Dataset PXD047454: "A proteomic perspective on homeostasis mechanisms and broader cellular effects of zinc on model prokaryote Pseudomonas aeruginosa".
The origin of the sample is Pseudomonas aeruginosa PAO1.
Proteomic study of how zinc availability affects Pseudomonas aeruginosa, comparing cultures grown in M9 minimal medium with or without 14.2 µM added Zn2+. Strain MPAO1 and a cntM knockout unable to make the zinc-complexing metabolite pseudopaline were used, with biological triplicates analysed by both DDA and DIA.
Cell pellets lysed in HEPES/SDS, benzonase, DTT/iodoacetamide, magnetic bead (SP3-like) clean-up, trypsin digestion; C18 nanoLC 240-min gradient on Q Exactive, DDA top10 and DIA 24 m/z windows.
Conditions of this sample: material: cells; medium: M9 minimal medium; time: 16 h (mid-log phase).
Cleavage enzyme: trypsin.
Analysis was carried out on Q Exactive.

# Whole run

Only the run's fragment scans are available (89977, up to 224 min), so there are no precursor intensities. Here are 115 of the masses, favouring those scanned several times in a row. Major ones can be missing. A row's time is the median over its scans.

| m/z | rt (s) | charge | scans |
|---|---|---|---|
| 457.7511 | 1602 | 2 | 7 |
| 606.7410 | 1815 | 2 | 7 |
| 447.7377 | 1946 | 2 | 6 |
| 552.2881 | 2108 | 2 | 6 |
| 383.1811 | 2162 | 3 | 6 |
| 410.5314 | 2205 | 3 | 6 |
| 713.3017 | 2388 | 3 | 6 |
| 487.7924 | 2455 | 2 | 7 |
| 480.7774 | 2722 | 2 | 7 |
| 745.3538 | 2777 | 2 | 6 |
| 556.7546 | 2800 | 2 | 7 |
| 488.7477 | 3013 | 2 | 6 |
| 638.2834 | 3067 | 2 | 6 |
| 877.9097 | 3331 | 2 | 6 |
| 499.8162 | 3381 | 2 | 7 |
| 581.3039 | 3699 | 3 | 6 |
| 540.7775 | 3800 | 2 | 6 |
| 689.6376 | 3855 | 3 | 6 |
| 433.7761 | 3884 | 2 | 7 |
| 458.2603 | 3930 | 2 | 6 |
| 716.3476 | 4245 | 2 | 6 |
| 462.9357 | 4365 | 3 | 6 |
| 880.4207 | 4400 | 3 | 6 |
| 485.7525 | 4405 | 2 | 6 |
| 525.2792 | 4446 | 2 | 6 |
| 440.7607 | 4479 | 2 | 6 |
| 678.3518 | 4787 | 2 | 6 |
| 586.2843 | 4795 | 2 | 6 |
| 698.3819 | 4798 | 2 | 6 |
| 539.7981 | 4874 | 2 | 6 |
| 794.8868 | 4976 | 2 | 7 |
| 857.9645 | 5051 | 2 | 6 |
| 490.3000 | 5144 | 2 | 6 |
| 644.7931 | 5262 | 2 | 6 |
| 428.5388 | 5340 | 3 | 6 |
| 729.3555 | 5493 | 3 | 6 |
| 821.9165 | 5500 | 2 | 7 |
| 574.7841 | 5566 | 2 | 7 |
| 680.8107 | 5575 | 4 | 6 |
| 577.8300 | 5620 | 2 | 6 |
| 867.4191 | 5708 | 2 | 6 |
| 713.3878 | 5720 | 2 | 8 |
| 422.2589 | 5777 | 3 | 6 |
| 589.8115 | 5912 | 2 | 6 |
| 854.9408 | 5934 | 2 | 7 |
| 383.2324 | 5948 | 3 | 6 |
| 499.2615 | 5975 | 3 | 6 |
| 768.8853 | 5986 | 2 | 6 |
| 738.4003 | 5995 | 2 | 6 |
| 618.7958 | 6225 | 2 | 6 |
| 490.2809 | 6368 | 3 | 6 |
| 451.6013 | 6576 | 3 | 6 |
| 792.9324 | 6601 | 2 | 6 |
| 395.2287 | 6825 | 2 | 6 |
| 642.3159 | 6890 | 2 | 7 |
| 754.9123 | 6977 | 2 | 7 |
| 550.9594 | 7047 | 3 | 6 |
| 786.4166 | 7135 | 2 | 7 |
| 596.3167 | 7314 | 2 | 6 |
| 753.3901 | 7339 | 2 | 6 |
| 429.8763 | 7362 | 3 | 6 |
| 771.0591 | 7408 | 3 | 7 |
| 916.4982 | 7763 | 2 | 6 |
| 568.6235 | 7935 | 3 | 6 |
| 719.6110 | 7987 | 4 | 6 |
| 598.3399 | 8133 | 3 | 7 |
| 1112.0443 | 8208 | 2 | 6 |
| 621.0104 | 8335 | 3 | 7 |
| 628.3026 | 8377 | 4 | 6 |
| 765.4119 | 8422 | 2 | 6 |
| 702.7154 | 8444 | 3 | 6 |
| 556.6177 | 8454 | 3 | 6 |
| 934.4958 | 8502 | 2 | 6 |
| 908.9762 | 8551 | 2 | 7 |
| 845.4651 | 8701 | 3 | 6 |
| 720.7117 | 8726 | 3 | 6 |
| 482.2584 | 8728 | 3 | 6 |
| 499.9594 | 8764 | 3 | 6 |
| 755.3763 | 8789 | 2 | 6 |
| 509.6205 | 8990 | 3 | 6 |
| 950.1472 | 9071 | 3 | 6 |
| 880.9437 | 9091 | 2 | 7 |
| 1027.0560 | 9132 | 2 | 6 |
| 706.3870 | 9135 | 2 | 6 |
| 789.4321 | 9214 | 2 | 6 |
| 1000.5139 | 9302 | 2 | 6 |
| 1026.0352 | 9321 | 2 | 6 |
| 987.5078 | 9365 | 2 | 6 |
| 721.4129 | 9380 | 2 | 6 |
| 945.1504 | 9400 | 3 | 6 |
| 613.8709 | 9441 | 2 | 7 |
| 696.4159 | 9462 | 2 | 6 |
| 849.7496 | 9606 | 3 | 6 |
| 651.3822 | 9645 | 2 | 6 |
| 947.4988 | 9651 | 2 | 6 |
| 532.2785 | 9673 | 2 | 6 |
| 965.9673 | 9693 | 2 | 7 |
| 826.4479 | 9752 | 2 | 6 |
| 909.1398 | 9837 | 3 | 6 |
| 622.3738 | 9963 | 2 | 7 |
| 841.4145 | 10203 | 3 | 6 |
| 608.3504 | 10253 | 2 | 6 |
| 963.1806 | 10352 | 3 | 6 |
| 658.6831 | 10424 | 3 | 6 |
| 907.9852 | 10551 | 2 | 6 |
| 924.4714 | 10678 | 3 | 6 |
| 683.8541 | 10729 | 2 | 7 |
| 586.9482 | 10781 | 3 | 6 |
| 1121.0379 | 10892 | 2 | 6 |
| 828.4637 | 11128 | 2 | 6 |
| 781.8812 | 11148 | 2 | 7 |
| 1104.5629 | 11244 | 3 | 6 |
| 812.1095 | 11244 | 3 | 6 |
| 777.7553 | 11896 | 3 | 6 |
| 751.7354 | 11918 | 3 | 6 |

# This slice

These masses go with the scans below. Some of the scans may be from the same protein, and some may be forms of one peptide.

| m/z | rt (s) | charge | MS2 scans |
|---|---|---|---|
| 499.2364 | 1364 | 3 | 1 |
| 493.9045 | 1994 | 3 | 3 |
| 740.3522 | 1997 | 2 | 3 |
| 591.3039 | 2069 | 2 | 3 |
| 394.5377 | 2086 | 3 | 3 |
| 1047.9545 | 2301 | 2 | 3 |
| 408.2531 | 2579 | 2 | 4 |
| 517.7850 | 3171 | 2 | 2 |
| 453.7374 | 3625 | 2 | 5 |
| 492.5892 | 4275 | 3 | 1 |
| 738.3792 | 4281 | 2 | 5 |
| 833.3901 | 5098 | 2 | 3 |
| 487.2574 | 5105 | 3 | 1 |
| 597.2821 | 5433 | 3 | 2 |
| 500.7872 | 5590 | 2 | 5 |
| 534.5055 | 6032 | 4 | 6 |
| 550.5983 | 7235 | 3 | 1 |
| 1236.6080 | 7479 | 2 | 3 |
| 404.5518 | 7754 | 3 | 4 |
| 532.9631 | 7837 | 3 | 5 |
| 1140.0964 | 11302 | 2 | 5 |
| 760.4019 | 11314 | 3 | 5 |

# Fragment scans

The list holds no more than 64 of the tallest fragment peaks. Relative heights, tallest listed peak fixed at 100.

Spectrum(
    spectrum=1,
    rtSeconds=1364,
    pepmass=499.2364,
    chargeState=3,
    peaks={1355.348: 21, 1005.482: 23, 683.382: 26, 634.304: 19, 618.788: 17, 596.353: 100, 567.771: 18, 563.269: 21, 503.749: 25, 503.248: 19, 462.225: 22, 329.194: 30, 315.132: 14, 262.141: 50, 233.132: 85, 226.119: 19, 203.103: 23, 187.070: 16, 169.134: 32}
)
Candidate peptides:
* M[Oxidation]ITEAGDKATAEDK | highly likely, 90%
Ion assignments: 233.132 a2+, 262.141 y2+, 462.225 y4+, 503.248 y10++, 563.269 y5+, 567.771 y11++, 634.304 y6+, 1005.482 y10+

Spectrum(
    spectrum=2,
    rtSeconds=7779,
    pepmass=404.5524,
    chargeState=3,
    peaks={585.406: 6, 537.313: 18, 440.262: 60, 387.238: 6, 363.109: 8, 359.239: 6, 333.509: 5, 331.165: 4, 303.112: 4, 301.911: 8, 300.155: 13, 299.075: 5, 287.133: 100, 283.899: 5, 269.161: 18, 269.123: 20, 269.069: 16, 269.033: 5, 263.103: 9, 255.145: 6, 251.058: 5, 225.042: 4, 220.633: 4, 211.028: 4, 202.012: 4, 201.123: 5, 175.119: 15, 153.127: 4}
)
Candidate peptides:
* FDLADIPPAPR | highly likely, 90%
Ion assignments: 175.119 y1+, 220.633 y4++, 255.145 y2-NH3+, 263.103 b2+, 269.161 y5++, 300.155 internal-DLA, 440.262 y4+, 537.313 y5+

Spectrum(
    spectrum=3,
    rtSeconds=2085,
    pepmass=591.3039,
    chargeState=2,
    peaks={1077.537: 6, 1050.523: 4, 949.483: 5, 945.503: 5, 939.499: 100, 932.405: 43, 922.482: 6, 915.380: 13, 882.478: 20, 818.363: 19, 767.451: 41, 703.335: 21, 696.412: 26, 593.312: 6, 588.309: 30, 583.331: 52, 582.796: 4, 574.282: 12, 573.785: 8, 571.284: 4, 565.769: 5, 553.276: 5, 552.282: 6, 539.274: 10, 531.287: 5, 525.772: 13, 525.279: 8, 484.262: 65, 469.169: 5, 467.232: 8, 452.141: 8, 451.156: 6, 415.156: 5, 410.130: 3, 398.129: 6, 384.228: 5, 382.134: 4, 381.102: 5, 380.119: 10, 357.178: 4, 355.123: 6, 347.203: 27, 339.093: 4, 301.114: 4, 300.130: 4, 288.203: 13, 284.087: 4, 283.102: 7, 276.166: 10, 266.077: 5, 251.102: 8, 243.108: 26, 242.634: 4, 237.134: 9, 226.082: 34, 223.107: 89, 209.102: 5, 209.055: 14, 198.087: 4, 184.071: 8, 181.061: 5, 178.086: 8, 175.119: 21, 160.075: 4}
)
Candidate peptides:
* NQGDALVHATR | almost certain, 99%
Ion assignments: 175.119 y1+, 209.102 internal-HA, 226.082 b2-NH3+, 237.134 internal-VH, 243.108 b2+, 276.166 y2+, 283.102 b3-NH3+, 300.130 b3+, 301.114 internal-QGD, 347.203 y3+, 357.178 internal-GDAL, 384.228 y7++, 398.129 b4-NH3+, 415.156 b4+, 467.232 y4-NH3+, 469.169 b5-NH3+, 484.262 y4+, 525.279 y10-H2O++, 525.772 y10-NH3++, 582.796 prec-NH3++, 583.331 y5+, 696.412 y6+, 767.451 y7+, 882.478 y8+, 939.499 y9+, 1050.523 y10-NH3+
Likely co-fragmented peptide: SYNDDGNEIR, 2+, precursor 591.75. Ions: 251.102 b2+, 288.203 y2+, 531.287 y4+, 588.309 y5+, 703.335 y6+, 818.363 y7+, 932.405 y8+

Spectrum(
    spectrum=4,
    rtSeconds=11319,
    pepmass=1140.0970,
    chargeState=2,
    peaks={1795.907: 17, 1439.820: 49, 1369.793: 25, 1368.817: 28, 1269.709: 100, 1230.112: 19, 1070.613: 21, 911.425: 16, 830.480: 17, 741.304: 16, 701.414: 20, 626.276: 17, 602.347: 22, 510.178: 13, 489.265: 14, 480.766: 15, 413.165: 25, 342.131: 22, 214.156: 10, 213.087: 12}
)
Candidate peptides:
* DVNPDEAVAVGAAIQGAVLAGDVK | highly likely, 90%
Ion assignments: 213.087 internal-PD, 413.165 internal-PDEA, 489.265 y5+, 602.347 y6+, 701.414 y7+, 741.304 b7+, 1070.613 y11+, 1269.709 y14+, 1439.820 y16+

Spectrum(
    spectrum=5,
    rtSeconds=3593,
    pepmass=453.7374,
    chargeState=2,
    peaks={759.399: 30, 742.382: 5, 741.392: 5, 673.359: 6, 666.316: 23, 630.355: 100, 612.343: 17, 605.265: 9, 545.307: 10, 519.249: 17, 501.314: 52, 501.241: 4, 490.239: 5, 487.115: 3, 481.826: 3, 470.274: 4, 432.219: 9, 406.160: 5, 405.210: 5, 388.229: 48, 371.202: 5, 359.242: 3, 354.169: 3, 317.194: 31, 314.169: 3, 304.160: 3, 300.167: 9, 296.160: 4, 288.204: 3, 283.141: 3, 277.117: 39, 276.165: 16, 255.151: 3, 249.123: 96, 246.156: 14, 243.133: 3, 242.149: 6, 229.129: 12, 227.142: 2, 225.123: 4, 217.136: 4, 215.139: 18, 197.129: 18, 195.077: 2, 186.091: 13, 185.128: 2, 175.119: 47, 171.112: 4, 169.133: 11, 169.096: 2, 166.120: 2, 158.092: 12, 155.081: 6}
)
Candidate peptides:
* FEELAAAR | almost certain, 99%
Ion assignments: 158.092 y1-NH3+, 175.119 y1+, 185.128 internal-LA, 215.139 internal-EL-CO, 225.123 internal-EL-H2O, 229.129 y2-NH3+, 243.133 internal-EL, 246.156 y2+, 249.123 a2+, 277.117 b2+, 296.160 internal-ELA-H2O, 300.167 y3-NH3+, 314.169 internal-ELA, 317.194 y3+, 371.202 y4-NH3+, 388.229 y4+, 406.160 b3+, 501.314 y5+, 519.249 b4+, 612.343 y6-H2O+, 630.355 y6+, 741.392 y7-H2O+, 759.399 y7+
Likely co-fragmented peptide: AAVAATQAQLDAAR, 3+, precursor 452.91. Ions: 242.149 b3+, 432.219 y4+, 545.307 y5+, 673.359 y6+

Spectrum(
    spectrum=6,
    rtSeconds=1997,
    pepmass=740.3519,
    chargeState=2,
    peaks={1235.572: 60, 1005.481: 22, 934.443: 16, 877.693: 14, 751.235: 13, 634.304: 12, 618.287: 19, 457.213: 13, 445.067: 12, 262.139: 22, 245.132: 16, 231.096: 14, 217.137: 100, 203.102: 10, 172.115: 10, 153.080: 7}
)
Against scan 1, the neutral mass is about 16.00 Da lighter. Recurring here: scan 1's y2+, y6+ and y10+.
Candidate peptides:
* MITEAGDKATAEDK | highly likely, 90%
Ion assignments: 203.102 internal-TE-CO, 217.137 a2+, 231.096 internal-TE, 245.132 b2+, 262.139 y2+, 457.213 b4-H2O+, 618.287 y12++, 634.304 y6+, 934.443 y9+, 1005.481 y10+, 1235.572 y12+

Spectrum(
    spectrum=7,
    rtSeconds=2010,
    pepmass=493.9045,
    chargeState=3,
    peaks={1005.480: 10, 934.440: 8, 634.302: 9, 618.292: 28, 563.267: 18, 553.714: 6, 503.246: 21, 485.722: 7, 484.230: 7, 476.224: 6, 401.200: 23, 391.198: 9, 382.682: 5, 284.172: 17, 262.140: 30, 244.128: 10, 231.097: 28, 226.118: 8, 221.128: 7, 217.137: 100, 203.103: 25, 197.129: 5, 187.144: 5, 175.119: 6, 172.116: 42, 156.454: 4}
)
The same neutral mass as scan 6, at another charge and at about the same time. Shared peaks include scan 6's y2+, y6+, y9+, y10+ and y12++.
Candidate peptides:
* MITEAGDKATAEDK | highly likely, 90%
Ion assignments: 203.103 internal-TE-CO, 217.137 a2+, 231.097 internal-TE, 244.128 y2-H2O+, 262.140 y2+, 503.246 y10++, 563.267 y5+, 618.292 y12++, 634.302 y6+, 934.440 y9+, 1005.480 y10+

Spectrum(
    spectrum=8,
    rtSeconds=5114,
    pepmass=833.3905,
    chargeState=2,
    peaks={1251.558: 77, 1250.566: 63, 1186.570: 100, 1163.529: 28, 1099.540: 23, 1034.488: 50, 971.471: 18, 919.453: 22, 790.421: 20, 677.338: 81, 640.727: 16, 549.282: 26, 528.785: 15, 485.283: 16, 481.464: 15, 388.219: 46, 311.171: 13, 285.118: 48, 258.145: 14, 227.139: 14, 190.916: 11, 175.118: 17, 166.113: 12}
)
Candidate peptides:
* ASSGLSEDEIQQM[Oxidation]VR | almost certain, 99%
Ion assignments: 175.118 y1+, 258.145 internal-SGL, 285.118 b4-H2O+, 485.283 y4-CH4SO+, 549.282 y4+, 677.338 y5+, 790.421 y6+, 919.453 y7+, 1034.488 y8+, 1099.540 y9-CH4SO+, 1163.529 y9+, 1186.570 y10-CH4SO+, 1250.566 y10+

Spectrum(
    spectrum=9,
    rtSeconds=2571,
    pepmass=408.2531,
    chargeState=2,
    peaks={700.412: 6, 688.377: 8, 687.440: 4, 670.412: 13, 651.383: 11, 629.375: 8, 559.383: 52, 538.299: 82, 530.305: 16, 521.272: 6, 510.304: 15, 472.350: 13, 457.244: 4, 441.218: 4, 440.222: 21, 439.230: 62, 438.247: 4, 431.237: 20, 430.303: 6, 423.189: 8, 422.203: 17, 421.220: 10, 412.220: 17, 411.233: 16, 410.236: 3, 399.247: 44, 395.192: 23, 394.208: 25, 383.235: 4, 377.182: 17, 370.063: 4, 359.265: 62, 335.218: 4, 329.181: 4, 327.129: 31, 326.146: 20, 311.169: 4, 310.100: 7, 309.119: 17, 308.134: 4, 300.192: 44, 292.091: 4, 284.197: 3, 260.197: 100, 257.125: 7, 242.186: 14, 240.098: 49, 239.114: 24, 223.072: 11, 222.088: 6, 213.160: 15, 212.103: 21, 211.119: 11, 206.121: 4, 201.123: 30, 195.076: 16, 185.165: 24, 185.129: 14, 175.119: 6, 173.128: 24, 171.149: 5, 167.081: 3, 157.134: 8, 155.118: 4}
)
Candidate peptides:
* QQSIVIK | almost certain, 99%
Ion assignments: 173.128 internal-SI-CO, 185.165 internal-IV-CO, 201.123 internal-SI, 213.160 internal-IV, 239.114 b2-H2O+, 240.098 b2-NH3+, 242.186 y2-H2O+, 257.125 b2+, 260.197 y2+, 300.192 internal-SIV, 311.169 internal-QSI-H2O, 326.146 b3-H2O+, 327.129 b3-NH3+, 329.181 internal-QSI, 335.218 y6-H2O++, 359.265 y3+, 399.247 prec-H2O++, 439.230 b4-H2O+, 457.244 b4+, 472.350 y4+, 538.299 b5-H2O+, 559.383 y5+, 651.383 b6-H2O+, 670.412 y6-NH3+, 687.440 y6+

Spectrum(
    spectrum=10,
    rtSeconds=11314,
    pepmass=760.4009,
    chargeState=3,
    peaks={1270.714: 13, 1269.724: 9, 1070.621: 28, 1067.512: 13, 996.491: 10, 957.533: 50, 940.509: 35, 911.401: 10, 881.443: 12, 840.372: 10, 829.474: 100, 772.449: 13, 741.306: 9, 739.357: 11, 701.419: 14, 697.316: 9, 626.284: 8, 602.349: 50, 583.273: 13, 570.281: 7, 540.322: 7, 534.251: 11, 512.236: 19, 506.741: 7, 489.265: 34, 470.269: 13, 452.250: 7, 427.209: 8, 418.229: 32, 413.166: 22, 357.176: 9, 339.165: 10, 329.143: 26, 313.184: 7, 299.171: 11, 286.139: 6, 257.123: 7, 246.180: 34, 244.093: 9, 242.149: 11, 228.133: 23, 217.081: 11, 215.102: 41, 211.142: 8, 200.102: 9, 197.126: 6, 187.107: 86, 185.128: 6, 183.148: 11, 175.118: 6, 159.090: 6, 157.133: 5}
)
The same neutral mass as scan 4, in a different charge state and at about the same time. The peaks in common include scan 4's b7+, y5+, y6+, y7+, y11+ and y14+.
Candidate peptides:
* DVNPDEAVAVGAAIQGAVLAGDVK | almost certain, 99%
Ion assignments: 157.133 internal-AI-CO, 185.128 internal-AI, 187.107 a2+, 200.102 internal-GAA, 215.102 b2+, 228.133 internal-AVG, 242.149 internal-IQ, 244.093 internal-AGD, 246.180 y2+, 257.123 internal-QGA, 299.171 internal-IQG, 313.184 internal-AIQ, 329.143 b3+, 357.176 internal-LAGD, 413.166 internal-PDEA, 418.229 y4+, 470.269 y10-H2O++, 489.265 y5+, 512.236 internal-PDEAV, 583.273 internal-PDEAVA, 602.349 y6+, 701.419 y7+, 741.306 b7+, 772.449 y8+, 829.474 y9+, 840.372 b8+, 911.401 b9+, 940.509 y10-NH3+, 957.533 y10+, 1067.512 b11+, 1070.621 y11+, 1269.724 y14+

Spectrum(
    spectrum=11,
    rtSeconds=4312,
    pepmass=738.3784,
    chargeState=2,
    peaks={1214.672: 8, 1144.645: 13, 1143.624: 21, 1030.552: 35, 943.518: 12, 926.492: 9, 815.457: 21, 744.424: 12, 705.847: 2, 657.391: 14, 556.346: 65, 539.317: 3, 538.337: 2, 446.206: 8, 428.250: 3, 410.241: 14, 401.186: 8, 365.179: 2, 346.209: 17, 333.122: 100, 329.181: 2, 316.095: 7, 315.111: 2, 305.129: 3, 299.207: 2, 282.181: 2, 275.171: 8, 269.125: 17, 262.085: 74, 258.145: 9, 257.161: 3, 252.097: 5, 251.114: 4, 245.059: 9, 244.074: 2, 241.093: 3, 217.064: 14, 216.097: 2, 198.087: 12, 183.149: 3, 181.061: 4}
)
Candidate peptides:
* M[Oxidation]NALSQASTPLAQK | almost certain, 99%
Ion assignments: 198.087 b2-CH4SO+, 216.097 internal-SQ, 244.074 b2-H2O+, 245.059 b2-NH3+, 257.161 y2-H2O+, 258.145 y2-NH3+, 262.085 b2+, 269.125 b3-CH4SO+, 275.171 y2+, 282.181 internal-PLA, 305.129 a3+, 315.111 b3-H2O+, 316.095 b3-NH3+, 329.181 y3-NH3+, 333.122 b3+, 346.209 y3+, 410.241 internal-PLAQ, 446.206 b4+, 539.317 y5-NH3+, 556.346 y5+, 657.391 y6+, 744.424 y7+, 815.457 y8+, 926.492 y9-NH3+, 943.518 y9+, 1030.552 y10+, 1143.624 y11+, 1214.672 y12+

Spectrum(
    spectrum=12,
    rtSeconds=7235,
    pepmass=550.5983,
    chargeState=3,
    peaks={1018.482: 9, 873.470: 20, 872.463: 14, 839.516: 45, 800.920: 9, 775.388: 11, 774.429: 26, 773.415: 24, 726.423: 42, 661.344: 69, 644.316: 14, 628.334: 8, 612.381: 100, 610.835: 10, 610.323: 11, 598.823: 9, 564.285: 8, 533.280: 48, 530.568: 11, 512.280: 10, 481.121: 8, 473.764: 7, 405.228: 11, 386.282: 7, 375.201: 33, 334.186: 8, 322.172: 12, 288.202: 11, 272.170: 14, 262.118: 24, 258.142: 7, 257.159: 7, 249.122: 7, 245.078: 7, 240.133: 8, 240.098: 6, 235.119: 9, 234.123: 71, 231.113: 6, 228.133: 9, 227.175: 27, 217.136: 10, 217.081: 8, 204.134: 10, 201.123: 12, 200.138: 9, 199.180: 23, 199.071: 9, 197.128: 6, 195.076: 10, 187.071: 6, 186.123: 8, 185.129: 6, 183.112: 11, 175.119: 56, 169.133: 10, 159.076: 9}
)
Against scan 8, the neutral mass is about 15.99 Da lighter. The peaks in common include scan 8's y1+. Moved by the same mass: scan 8's y4+ to 533.280, y5+ to 661.344, y6+ to 774.429.
Candidate peptides:
* ASSGLSEDEIQQMVR | almost certain, 99%
Ion assignments: 159.076 b2+, 175.119 y1+, 257.159 y2-NH3+, 405.228 y3+, 533.280 y4+, 644.316 y5-NH3+, 661.344 y5+, 774.429 y6+

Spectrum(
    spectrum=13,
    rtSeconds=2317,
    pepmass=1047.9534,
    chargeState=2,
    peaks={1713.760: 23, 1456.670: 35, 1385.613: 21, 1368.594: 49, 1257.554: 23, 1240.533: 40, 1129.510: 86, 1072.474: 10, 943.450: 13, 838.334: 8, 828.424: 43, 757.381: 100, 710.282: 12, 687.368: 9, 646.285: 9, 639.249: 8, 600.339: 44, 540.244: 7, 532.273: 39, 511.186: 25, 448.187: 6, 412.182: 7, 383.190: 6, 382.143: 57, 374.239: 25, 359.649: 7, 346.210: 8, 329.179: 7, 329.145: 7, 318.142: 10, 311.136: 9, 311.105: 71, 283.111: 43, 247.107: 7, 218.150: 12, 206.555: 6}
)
Candidate peptides:
* M[Oxidation]YAEQAQQGEDAPQGEQAK | almost certain, 99%
Ion assignments: 218.150 y2+, 247.107 b2-CH4SO+, 283.111 a2+, 311.105 b2+, 311.136 internal-AEQ-H2O, 329.145 internal-AEQ, 329.179 y3-NH3+, 346.210 y3+, 382.143 b3+, 412.182 internal-DAPQ, 511.186 b4+, 532.273 y5+, 540.244 internal-PQGEQ, 639.249 b5+, 646.285 b6-CH4SO+, 710.282 b6+, 757.381 y7+, 828.424 y8+, 838.334 b7+, 943.450 y9+, 1072.474 y10+, 1129.510 y11+, 1240.533 y12-NH3+, 1257.554 y12+, 1368.594 y13-NH3+, 1385.613 y13+, 1456.670 y14+, 1713.760 y16+

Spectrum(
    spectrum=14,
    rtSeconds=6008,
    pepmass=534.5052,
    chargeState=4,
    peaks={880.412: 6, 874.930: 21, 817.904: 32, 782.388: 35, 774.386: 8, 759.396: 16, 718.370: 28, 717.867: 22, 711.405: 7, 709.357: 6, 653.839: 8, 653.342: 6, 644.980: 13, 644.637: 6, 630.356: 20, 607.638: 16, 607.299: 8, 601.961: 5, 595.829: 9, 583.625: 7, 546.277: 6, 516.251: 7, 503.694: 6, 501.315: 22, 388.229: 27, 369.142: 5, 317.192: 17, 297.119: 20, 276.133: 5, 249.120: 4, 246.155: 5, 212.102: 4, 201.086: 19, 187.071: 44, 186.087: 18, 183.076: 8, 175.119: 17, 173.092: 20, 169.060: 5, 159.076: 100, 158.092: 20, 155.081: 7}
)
Against scan 5, this peptide measures about 1228.53 Da heavier. Shared peaks include that scan's y1+, y2+, y3+, y4+, y5+, y6+ and y7+.
Candidate peptides:
* DAEANAEEDRKFEELAAAR | almost certain, 99%
Ion assignments: 158.092 y1-NH3+, 159.076 a2+, 169.060 b2-H2O+, 173.092 internal-AE-CO, 175.119 y1+, 183.076 internal-AE-H2O, 186.087 internal-AN, 187.071 b2+, 201.086 internal-AE, 246.155 y2+, 317.192 y3+, 369.142 b4-H2O+, 388.229 y4+, 501.315 y5+, 583.625 y15+++, 595.829 y10++, 607.299 y16+++, 607.638 y16+++ isotope, 630.356 y6+, 653.342 y11++, 653.839 y11++ isotope, 709.357 y12-NH3++, 717.867 y12++, 718.370 y12++ isotope, 759.396 y7+, 782.388 y13++, 817.904 y14++, 874.930 y15++

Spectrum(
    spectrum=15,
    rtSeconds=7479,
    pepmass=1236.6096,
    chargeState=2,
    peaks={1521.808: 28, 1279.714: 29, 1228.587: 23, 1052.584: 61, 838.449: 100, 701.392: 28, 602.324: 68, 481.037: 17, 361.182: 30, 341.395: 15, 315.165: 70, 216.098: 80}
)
Candidate peptides:
* SQVFSTADDNQGAVTIHVLQGER | highly likely, 90%
Ion assignments: 216.098 b2+, 315.165 b3+, 361.182 y3+, 602.324 y5+, 701.392 y6+, 838.449 y7+, 1052.584 y9+, 1279.714 y12+, 1521.808 y14+

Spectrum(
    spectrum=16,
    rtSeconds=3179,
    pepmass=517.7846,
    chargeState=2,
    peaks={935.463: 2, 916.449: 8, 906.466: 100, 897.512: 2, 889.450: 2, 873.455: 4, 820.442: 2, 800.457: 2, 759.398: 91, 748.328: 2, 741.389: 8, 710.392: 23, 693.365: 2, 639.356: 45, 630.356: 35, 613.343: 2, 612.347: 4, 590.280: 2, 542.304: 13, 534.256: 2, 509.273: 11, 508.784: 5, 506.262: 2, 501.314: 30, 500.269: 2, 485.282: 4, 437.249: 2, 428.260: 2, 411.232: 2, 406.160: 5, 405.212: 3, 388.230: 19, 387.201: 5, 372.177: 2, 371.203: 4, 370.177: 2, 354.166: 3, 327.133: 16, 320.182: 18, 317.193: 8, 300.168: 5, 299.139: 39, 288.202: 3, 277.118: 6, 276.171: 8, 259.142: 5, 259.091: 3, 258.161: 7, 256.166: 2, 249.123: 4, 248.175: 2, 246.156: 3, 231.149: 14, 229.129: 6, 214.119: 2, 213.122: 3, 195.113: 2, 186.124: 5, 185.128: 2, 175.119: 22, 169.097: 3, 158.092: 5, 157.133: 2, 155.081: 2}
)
Compared with scan 5, this peptide measures about 128.09 Da heavier. The peaks in common include scan 5's y1+, y2+, y3+, y4+, y5+, y6+ and y7+. Shifted by that mass: scan 5's b2+ to 405.212 (b3+ here), b3+ to 534.256 (b4+ here).
Candidate peptides:
* KFEELAAAR | almost certain, 99%
Ion assignments: 157.133 internal-LA-CO, 158.092 y1-NH3+, 175.119 y1+, 185.128 internal-LA, 214.119 internal-AAA, 229.129 y2-NH3+, 246.156 y2+, 248.175 a2+, 249.123 internal-FE-CO, 256.166 internal-LAA, 258.161 b2-H2O+, 259.091 internal-EE, 259.142 b2-NH3+, 276.171 b2+, 277.118 internal-FE, 300.168 y3-NH3+, 317.193 y3+, 354.166 internal-EEL-H2O, 371.203 y4-NH3+, 372.177 internal-EEL, 387.201 b3-H2O+, 388.230 y4+, 405.212 b3+, 406.160 internal-FEE, 501.314 y5+, 506.262 a4+, 508.784 prec-H2O++, 509.273 prec-NH3++, 534.256 b4+, 612.347 y6-H2O+, 630.356 y6+, 741.389 y7-H2O+, 759.398 y7+, 906.466 y8+
Likely co-fragmented peptide: YYAPGGPGVR, 2+, precursor 518.76. Ions: 327.133 b2+, 428.260 y4+, 485.282 y5+, 542.304 y6+, 639.356 y7+, 710.392 y8+, 873.455 y9+

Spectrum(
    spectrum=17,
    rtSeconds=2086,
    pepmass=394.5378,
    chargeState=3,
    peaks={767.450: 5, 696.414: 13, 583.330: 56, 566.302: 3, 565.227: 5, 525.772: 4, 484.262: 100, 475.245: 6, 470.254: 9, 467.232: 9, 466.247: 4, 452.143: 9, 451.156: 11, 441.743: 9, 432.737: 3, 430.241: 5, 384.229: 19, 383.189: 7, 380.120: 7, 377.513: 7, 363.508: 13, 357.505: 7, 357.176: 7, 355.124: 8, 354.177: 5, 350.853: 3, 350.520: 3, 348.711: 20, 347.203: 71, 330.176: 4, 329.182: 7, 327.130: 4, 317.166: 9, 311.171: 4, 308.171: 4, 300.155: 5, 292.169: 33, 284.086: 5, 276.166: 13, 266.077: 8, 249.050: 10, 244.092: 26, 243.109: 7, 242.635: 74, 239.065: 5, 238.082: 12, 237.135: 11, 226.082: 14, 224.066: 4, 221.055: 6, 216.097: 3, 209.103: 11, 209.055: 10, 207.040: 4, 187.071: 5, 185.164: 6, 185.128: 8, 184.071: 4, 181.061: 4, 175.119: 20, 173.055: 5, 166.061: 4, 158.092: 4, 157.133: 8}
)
The same neutral mass as scan 3, at another charge and at about the same time. The peaks in common include scan 3's y1+, y2+, y3+, y4+, y5+, y6+, y7+ and y7++.
Candidate peptides:
* NQGDALVHATR | almost certain, 99%
Ion assignments: 157.133 internal-AL-CO, 158.092 y1-NH3+, 173.055 internal-GD, 175.119 y1+, 185.128 internal-AL, 187.071 internal-DA, 209.103 internal-HA, 226.082 b2-NH3+, 237.135 internal-VH, 242.635 y4++, 243.109 b2+, 244.092 internal-GDA, 276.166 y2+, 292.169 y5++, 300.155 internal-DAL, 308.171 internal-VHA, 330.176 y3-NH3+, 347.203 y3+, 348.711 y6++, 357.176 internal-GDAL, 384.229 y7++, 432.737 y8-H2O++, 441.743 y8++, 466.247 y4-H2O+, 467.232 y4-NH3+, 470.254 y9++, 484.262 y4+, 525.772 y10-NH3++, 566.302 y5-NH3+, 583.330 y5+, 696.414 y6+, 767.450 y7+

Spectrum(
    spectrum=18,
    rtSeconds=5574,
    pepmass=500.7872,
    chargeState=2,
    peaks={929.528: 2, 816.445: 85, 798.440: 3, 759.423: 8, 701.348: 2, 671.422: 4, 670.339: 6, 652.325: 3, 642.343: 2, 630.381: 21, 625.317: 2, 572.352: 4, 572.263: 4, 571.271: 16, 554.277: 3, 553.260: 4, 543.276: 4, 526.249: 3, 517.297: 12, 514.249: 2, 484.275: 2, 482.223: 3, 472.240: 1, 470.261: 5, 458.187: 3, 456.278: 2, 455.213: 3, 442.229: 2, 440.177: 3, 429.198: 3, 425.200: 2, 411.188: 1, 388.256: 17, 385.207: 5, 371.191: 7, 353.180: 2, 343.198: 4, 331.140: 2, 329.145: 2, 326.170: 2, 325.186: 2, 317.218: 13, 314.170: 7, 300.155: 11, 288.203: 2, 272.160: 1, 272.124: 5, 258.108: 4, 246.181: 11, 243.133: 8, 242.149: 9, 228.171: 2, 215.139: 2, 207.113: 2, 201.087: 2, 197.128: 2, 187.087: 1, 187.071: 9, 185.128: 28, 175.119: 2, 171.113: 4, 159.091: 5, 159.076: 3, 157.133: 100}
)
Candidate peptides:
* ALGELEAAVK | almost certain, 99%
Ion assignments: 157.133 a2+, 159.076 internal-GE-CO, 171.113 internal-LG, 185.128 b2+, 187.071 internal-GE, 201.087 internal-EA, 215.139 internal-EL-CO, 228.171 y2-H2O+, 242.149 b3+, 243.133 internal-EL, 246.181 y2+, 272.124 internal-EAA, 300.155 internal-LGE, 314.170 internal-LEA, 317.218 y3+, 343.198 a4+, 353.180 b4-H2O+, 371.191 b4+, 385.207 internal-LEAA, 388.256 y4+, 429.198 internal-GELE, 456.278 a5+, 484.275 b5+, 517.297 y5+, 630.381 y6+, 759.423 y7+, 798.440 y8-H2O+, 816.445 y8+, 929.528 y9+

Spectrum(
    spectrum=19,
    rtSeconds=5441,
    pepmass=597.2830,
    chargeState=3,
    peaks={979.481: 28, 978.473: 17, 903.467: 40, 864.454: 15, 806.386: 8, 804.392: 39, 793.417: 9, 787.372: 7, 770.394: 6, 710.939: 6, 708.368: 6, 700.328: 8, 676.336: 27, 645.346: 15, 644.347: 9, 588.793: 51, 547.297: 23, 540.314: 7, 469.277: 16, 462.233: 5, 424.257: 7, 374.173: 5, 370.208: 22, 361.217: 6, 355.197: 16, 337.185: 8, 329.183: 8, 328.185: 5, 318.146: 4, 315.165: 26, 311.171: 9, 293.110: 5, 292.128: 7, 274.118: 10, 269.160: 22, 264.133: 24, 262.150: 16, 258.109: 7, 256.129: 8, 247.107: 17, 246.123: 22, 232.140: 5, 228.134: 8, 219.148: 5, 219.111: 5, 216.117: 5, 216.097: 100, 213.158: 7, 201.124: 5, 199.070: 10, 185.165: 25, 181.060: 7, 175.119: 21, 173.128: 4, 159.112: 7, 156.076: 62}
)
Relative to scan 15, the neutral mass is about 682.38 Da lighter. Recurring here: scan 15's b2+ and b3+. Shifted by that mass: that scan's y7+ to 156.076 (y1+ here), y9+ to 370.208 (y3+ here).
Candidate peptides:
* SQVFSTADDNQGAVTIH | almost certain, 99%
Ion assignments: 156.076 y1+, 199.070 b2-NH3+, 216.097 b2+, 228.134 internal-GAV, 269.160 y2+, 315.165 b3+, 329.183 internal-GAVT, 370.208 y3+, 462.233 b4+, 469.277 y4+, 540.314 y5+, 708.368 y7-NH3+

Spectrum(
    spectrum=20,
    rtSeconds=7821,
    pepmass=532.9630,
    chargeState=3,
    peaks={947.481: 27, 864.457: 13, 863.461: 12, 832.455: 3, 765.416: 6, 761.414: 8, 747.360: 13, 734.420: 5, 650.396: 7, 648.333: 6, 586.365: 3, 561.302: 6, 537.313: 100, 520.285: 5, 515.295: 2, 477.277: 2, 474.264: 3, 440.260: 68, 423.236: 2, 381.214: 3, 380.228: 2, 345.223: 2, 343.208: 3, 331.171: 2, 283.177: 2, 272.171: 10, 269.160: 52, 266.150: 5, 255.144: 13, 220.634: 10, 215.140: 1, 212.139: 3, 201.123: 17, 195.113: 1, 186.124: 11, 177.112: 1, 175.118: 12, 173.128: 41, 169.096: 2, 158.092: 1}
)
Compared with scan 2, the neutral mass is about 385.23 Da heavier. The peaks in common include that scan's y1+, y4+, y4++, y5+ and y5++. Moved by the same mass: that scan's b2+ to 648.333 (b6+ here).
Candidate peptides:
* SLGKFDLADIPPAPR | almost certain, 99%
Ion assignments: 158.092 y1-NH3+, 169.096 internal-PA, 173.128 a2+, 175.118 y1+, 186.124 internal-GK, 195.113 internal-PP, 201.123 b2+, 220.634 y4++, 255.144 y2-NH3+, 266.150 internal-PPA, 269.160 y5++, 272.171 y2+, 343.208 y3+, 381.214 b7++, 423.236 y4-NH3+, 440.260 y4+, 515.295 b5-H2O+, 520.285 y5-NH3+, 537.313 y5+, 648.333 b6+, 650.396 y6+, 761.414 b7+, 765.416 y7+, 832.455 b8+, 947.481 b9+

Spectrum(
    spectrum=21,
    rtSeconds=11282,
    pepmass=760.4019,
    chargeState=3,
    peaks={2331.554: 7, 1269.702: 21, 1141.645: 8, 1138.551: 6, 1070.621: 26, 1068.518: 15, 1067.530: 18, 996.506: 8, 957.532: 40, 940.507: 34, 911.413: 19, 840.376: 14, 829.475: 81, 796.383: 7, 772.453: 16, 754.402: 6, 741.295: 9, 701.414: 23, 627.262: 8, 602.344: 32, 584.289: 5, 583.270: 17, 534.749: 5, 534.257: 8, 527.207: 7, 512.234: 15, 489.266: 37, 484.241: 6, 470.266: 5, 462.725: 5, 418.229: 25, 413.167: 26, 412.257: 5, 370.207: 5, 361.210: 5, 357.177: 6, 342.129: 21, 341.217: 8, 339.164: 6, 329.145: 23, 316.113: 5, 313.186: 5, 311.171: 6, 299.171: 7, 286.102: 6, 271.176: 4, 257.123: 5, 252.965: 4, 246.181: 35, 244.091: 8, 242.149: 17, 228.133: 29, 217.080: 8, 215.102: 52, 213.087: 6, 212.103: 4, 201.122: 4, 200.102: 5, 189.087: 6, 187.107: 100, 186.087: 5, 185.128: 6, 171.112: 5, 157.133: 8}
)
The same precursor as scan 10. The peaks in common include that scan's y5+, y6+, y7+, y8+, y9+, y10+, y11+ and y14+.
Candidate peptides:
* DVNPDEAVAVGAAIQGAVLAGDVK | almost certain, 99%
Ion assignments: 157.133 internal-AI-CO, 171.112 internal-AV, 185.128 internal-AI, 186.087 internal-QG, 187.107 a2+, 200.102 internal-GAA, 212.103 internal-NP, 213.087 internal-PD, 215.102 b2+, 228.133 internal-AVG, 242.149 internal-IQ, 244.091 internal-AGD, 246.181 y2+, 257.123 internal-QGA, 299.171 internal-IQG, 311.171 internal-VNP, 313.186 internal-AIQ, 316.113 internal-DEA, 329.145 b3+, 341.217 internal-AVAV, 342.129 internal-PDE, 357.177 internal-LAGD, 361.210 y3+, 370.207 internal-AIQG, 413.167 internal-PDEA, 418.229 y4+, 470.266 y10-H2O++, 489.266 y5+, 512.234 internal-PDEAV, 583.270 internal-PDEAVA, 602.344 y6+, 701.414 y7+, 741.295 b7+, 754.402 prec-H2O+++, 772.453 y8+, 829.475 y9+, 840.376 b8+, 911.413 b9+, 940.507 y10-NH3+, 957.532 y10+, 1070.621 y11+, 1138.551 b12+, 1141.645 y12+, 1269.702 y14+

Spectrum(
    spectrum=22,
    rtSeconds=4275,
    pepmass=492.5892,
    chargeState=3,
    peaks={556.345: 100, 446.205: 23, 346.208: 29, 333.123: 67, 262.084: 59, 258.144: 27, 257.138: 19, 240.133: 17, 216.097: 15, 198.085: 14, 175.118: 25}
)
Same neutral mass as scan 11, in a different charge state. Shared peaks include that scan's b2+, b3+, b4+, y3+ and y5+.
Candidate peptides:
* M[Oxidation]NALSQASTPLAQK | highly likely, 90%
Ion assignments: 198.085 b2-CH4SO+, 216.097 internal-SQ, 258.144 y2-NH3+, 262.084 b2+, 333.123 b3+, 346.208 y3+, 446.205 b4+, 556.345 y5+

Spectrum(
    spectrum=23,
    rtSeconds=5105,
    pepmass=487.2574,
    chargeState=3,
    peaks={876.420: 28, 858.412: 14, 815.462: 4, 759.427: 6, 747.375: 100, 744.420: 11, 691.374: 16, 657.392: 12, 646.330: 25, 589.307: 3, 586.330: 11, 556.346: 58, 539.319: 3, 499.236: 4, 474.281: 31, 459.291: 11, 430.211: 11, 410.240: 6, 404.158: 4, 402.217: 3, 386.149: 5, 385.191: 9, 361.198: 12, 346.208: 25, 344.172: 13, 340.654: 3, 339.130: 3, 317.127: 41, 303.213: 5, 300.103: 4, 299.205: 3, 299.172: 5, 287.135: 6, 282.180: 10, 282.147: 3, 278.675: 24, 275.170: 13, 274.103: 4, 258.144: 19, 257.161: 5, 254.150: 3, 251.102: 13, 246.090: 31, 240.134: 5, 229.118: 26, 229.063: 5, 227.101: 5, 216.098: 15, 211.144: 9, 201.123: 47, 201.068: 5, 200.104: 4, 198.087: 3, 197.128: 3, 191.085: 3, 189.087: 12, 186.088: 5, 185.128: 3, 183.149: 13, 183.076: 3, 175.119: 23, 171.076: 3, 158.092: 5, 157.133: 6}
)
Against scan 11, the neutral mass is about 15.99 Da lighter. Recurring here: scan 11's y2+, y3+, y5+, y6+, y7+ and y8+. Moved by the same mass: scan 11's b2+ to 246.090, b3+ to 317.127, b4+ to 430.211.
Candidate peptides:
* MNALSQASTPLAQK | almost certain, 99%
Ion assignments: 229.063 b2-NH3+, 246.090 b2+, 257.161 y2-H2O+, 258.144 y2-NH3+, 275.170 y2+, 278.675 y5++, 282.180 internal-PLA, 287.135 internal-SQA, 299.172 internal-NAL, 300.103 b3-NH3+, 317.127 b3+, 346.208 y3+, 402.217 a4+, 410.240 internal-PLAQ, 430.211 b4+, 459.291 y4+, 499.236 b5-H2O+, 539.319 y5-NH3+, 556.346 y5+, 657.392 y6+, 744.420 y7+, 815.462 y8+
Likely co-fragmented peptide: VETGDIWR, 2+, precursor 488.25. Ions: 175.119 y1+, 229.118 b2+, 361.198 y2+, 474.281 y3+, 589.307 y4+, 646.330 y5+, 747.375 y6+, 876.420 y7+

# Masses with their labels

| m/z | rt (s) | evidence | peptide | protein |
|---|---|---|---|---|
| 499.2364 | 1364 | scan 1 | M[Oxidation]ITEAGDKATAEDK | dnaK |
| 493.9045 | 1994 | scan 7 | MITEAGDKATAEDK | dnaK |
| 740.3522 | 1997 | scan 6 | MITEAGDKATAEDK | dnaK |
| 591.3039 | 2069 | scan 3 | NQGDALVHATR | dnaK |
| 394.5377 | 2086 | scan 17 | NQGDALVHATR | dnaK |
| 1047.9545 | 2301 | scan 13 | M[Oxidation]YAEQAQQGEDAPQGEQAK | dnaK |
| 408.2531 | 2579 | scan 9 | QQSIVIK | dnaK |
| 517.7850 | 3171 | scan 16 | KFEELAAAR | dnaK |
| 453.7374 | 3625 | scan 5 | FEELAAAR | dnaK |
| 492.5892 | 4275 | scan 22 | M[Oxidation]NALSQASTPLAQK | dnaK |
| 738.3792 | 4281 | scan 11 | M[Oxidation]NALSQASTPLAQK | dnaK |
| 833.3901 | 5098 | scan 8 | ASSGLSEDEIQQM[Oxidation]VR | dnaK |
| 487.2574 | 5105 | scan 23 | MNALSQASTPLAQK | dnaK |
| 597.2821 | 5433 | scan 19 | SQVFSTADDNQGAVTIH | dnaK |
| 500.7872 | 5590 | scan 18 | ALGELEAAVK | dnaK |
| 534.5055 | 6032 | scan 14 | DAEANAEEDRKFEELAAAR | dnaK |
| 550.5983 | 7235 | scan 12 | ASSGLSEDEIQQMVR | dnaK |
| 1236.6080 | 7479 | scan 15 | SQVFSTADDNQGAVTIHVLQGER | dnaK |
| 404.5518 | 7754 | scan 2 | FDLADIPPAPR | dnaK |
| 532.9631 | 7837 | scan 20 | SLGKFDLADIPPAPR | dnaK |
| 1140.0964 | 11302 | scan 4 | DVNPDEAVAVGAAIQGAVLAGDVK | dnaK |
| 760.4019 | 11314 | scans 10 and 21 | DVNPDEAVAVGAAIQGAVLAGDVK | dnaK |

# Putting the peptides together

- Scans 1, 2, 3, 4, 5, 6, 7, 8, 9, 10, 11, 12, 13, 14, 15, 16, 17, 18, 19, 20, 21, 22 and 23: 15 peptides of Chaperone protein DnaK (dnaK, Q9HV43). These scans cover residues 364-387, 423-445, 453-467, 496-547, 549-562, 568-577 and 588-620 of its 637 residues.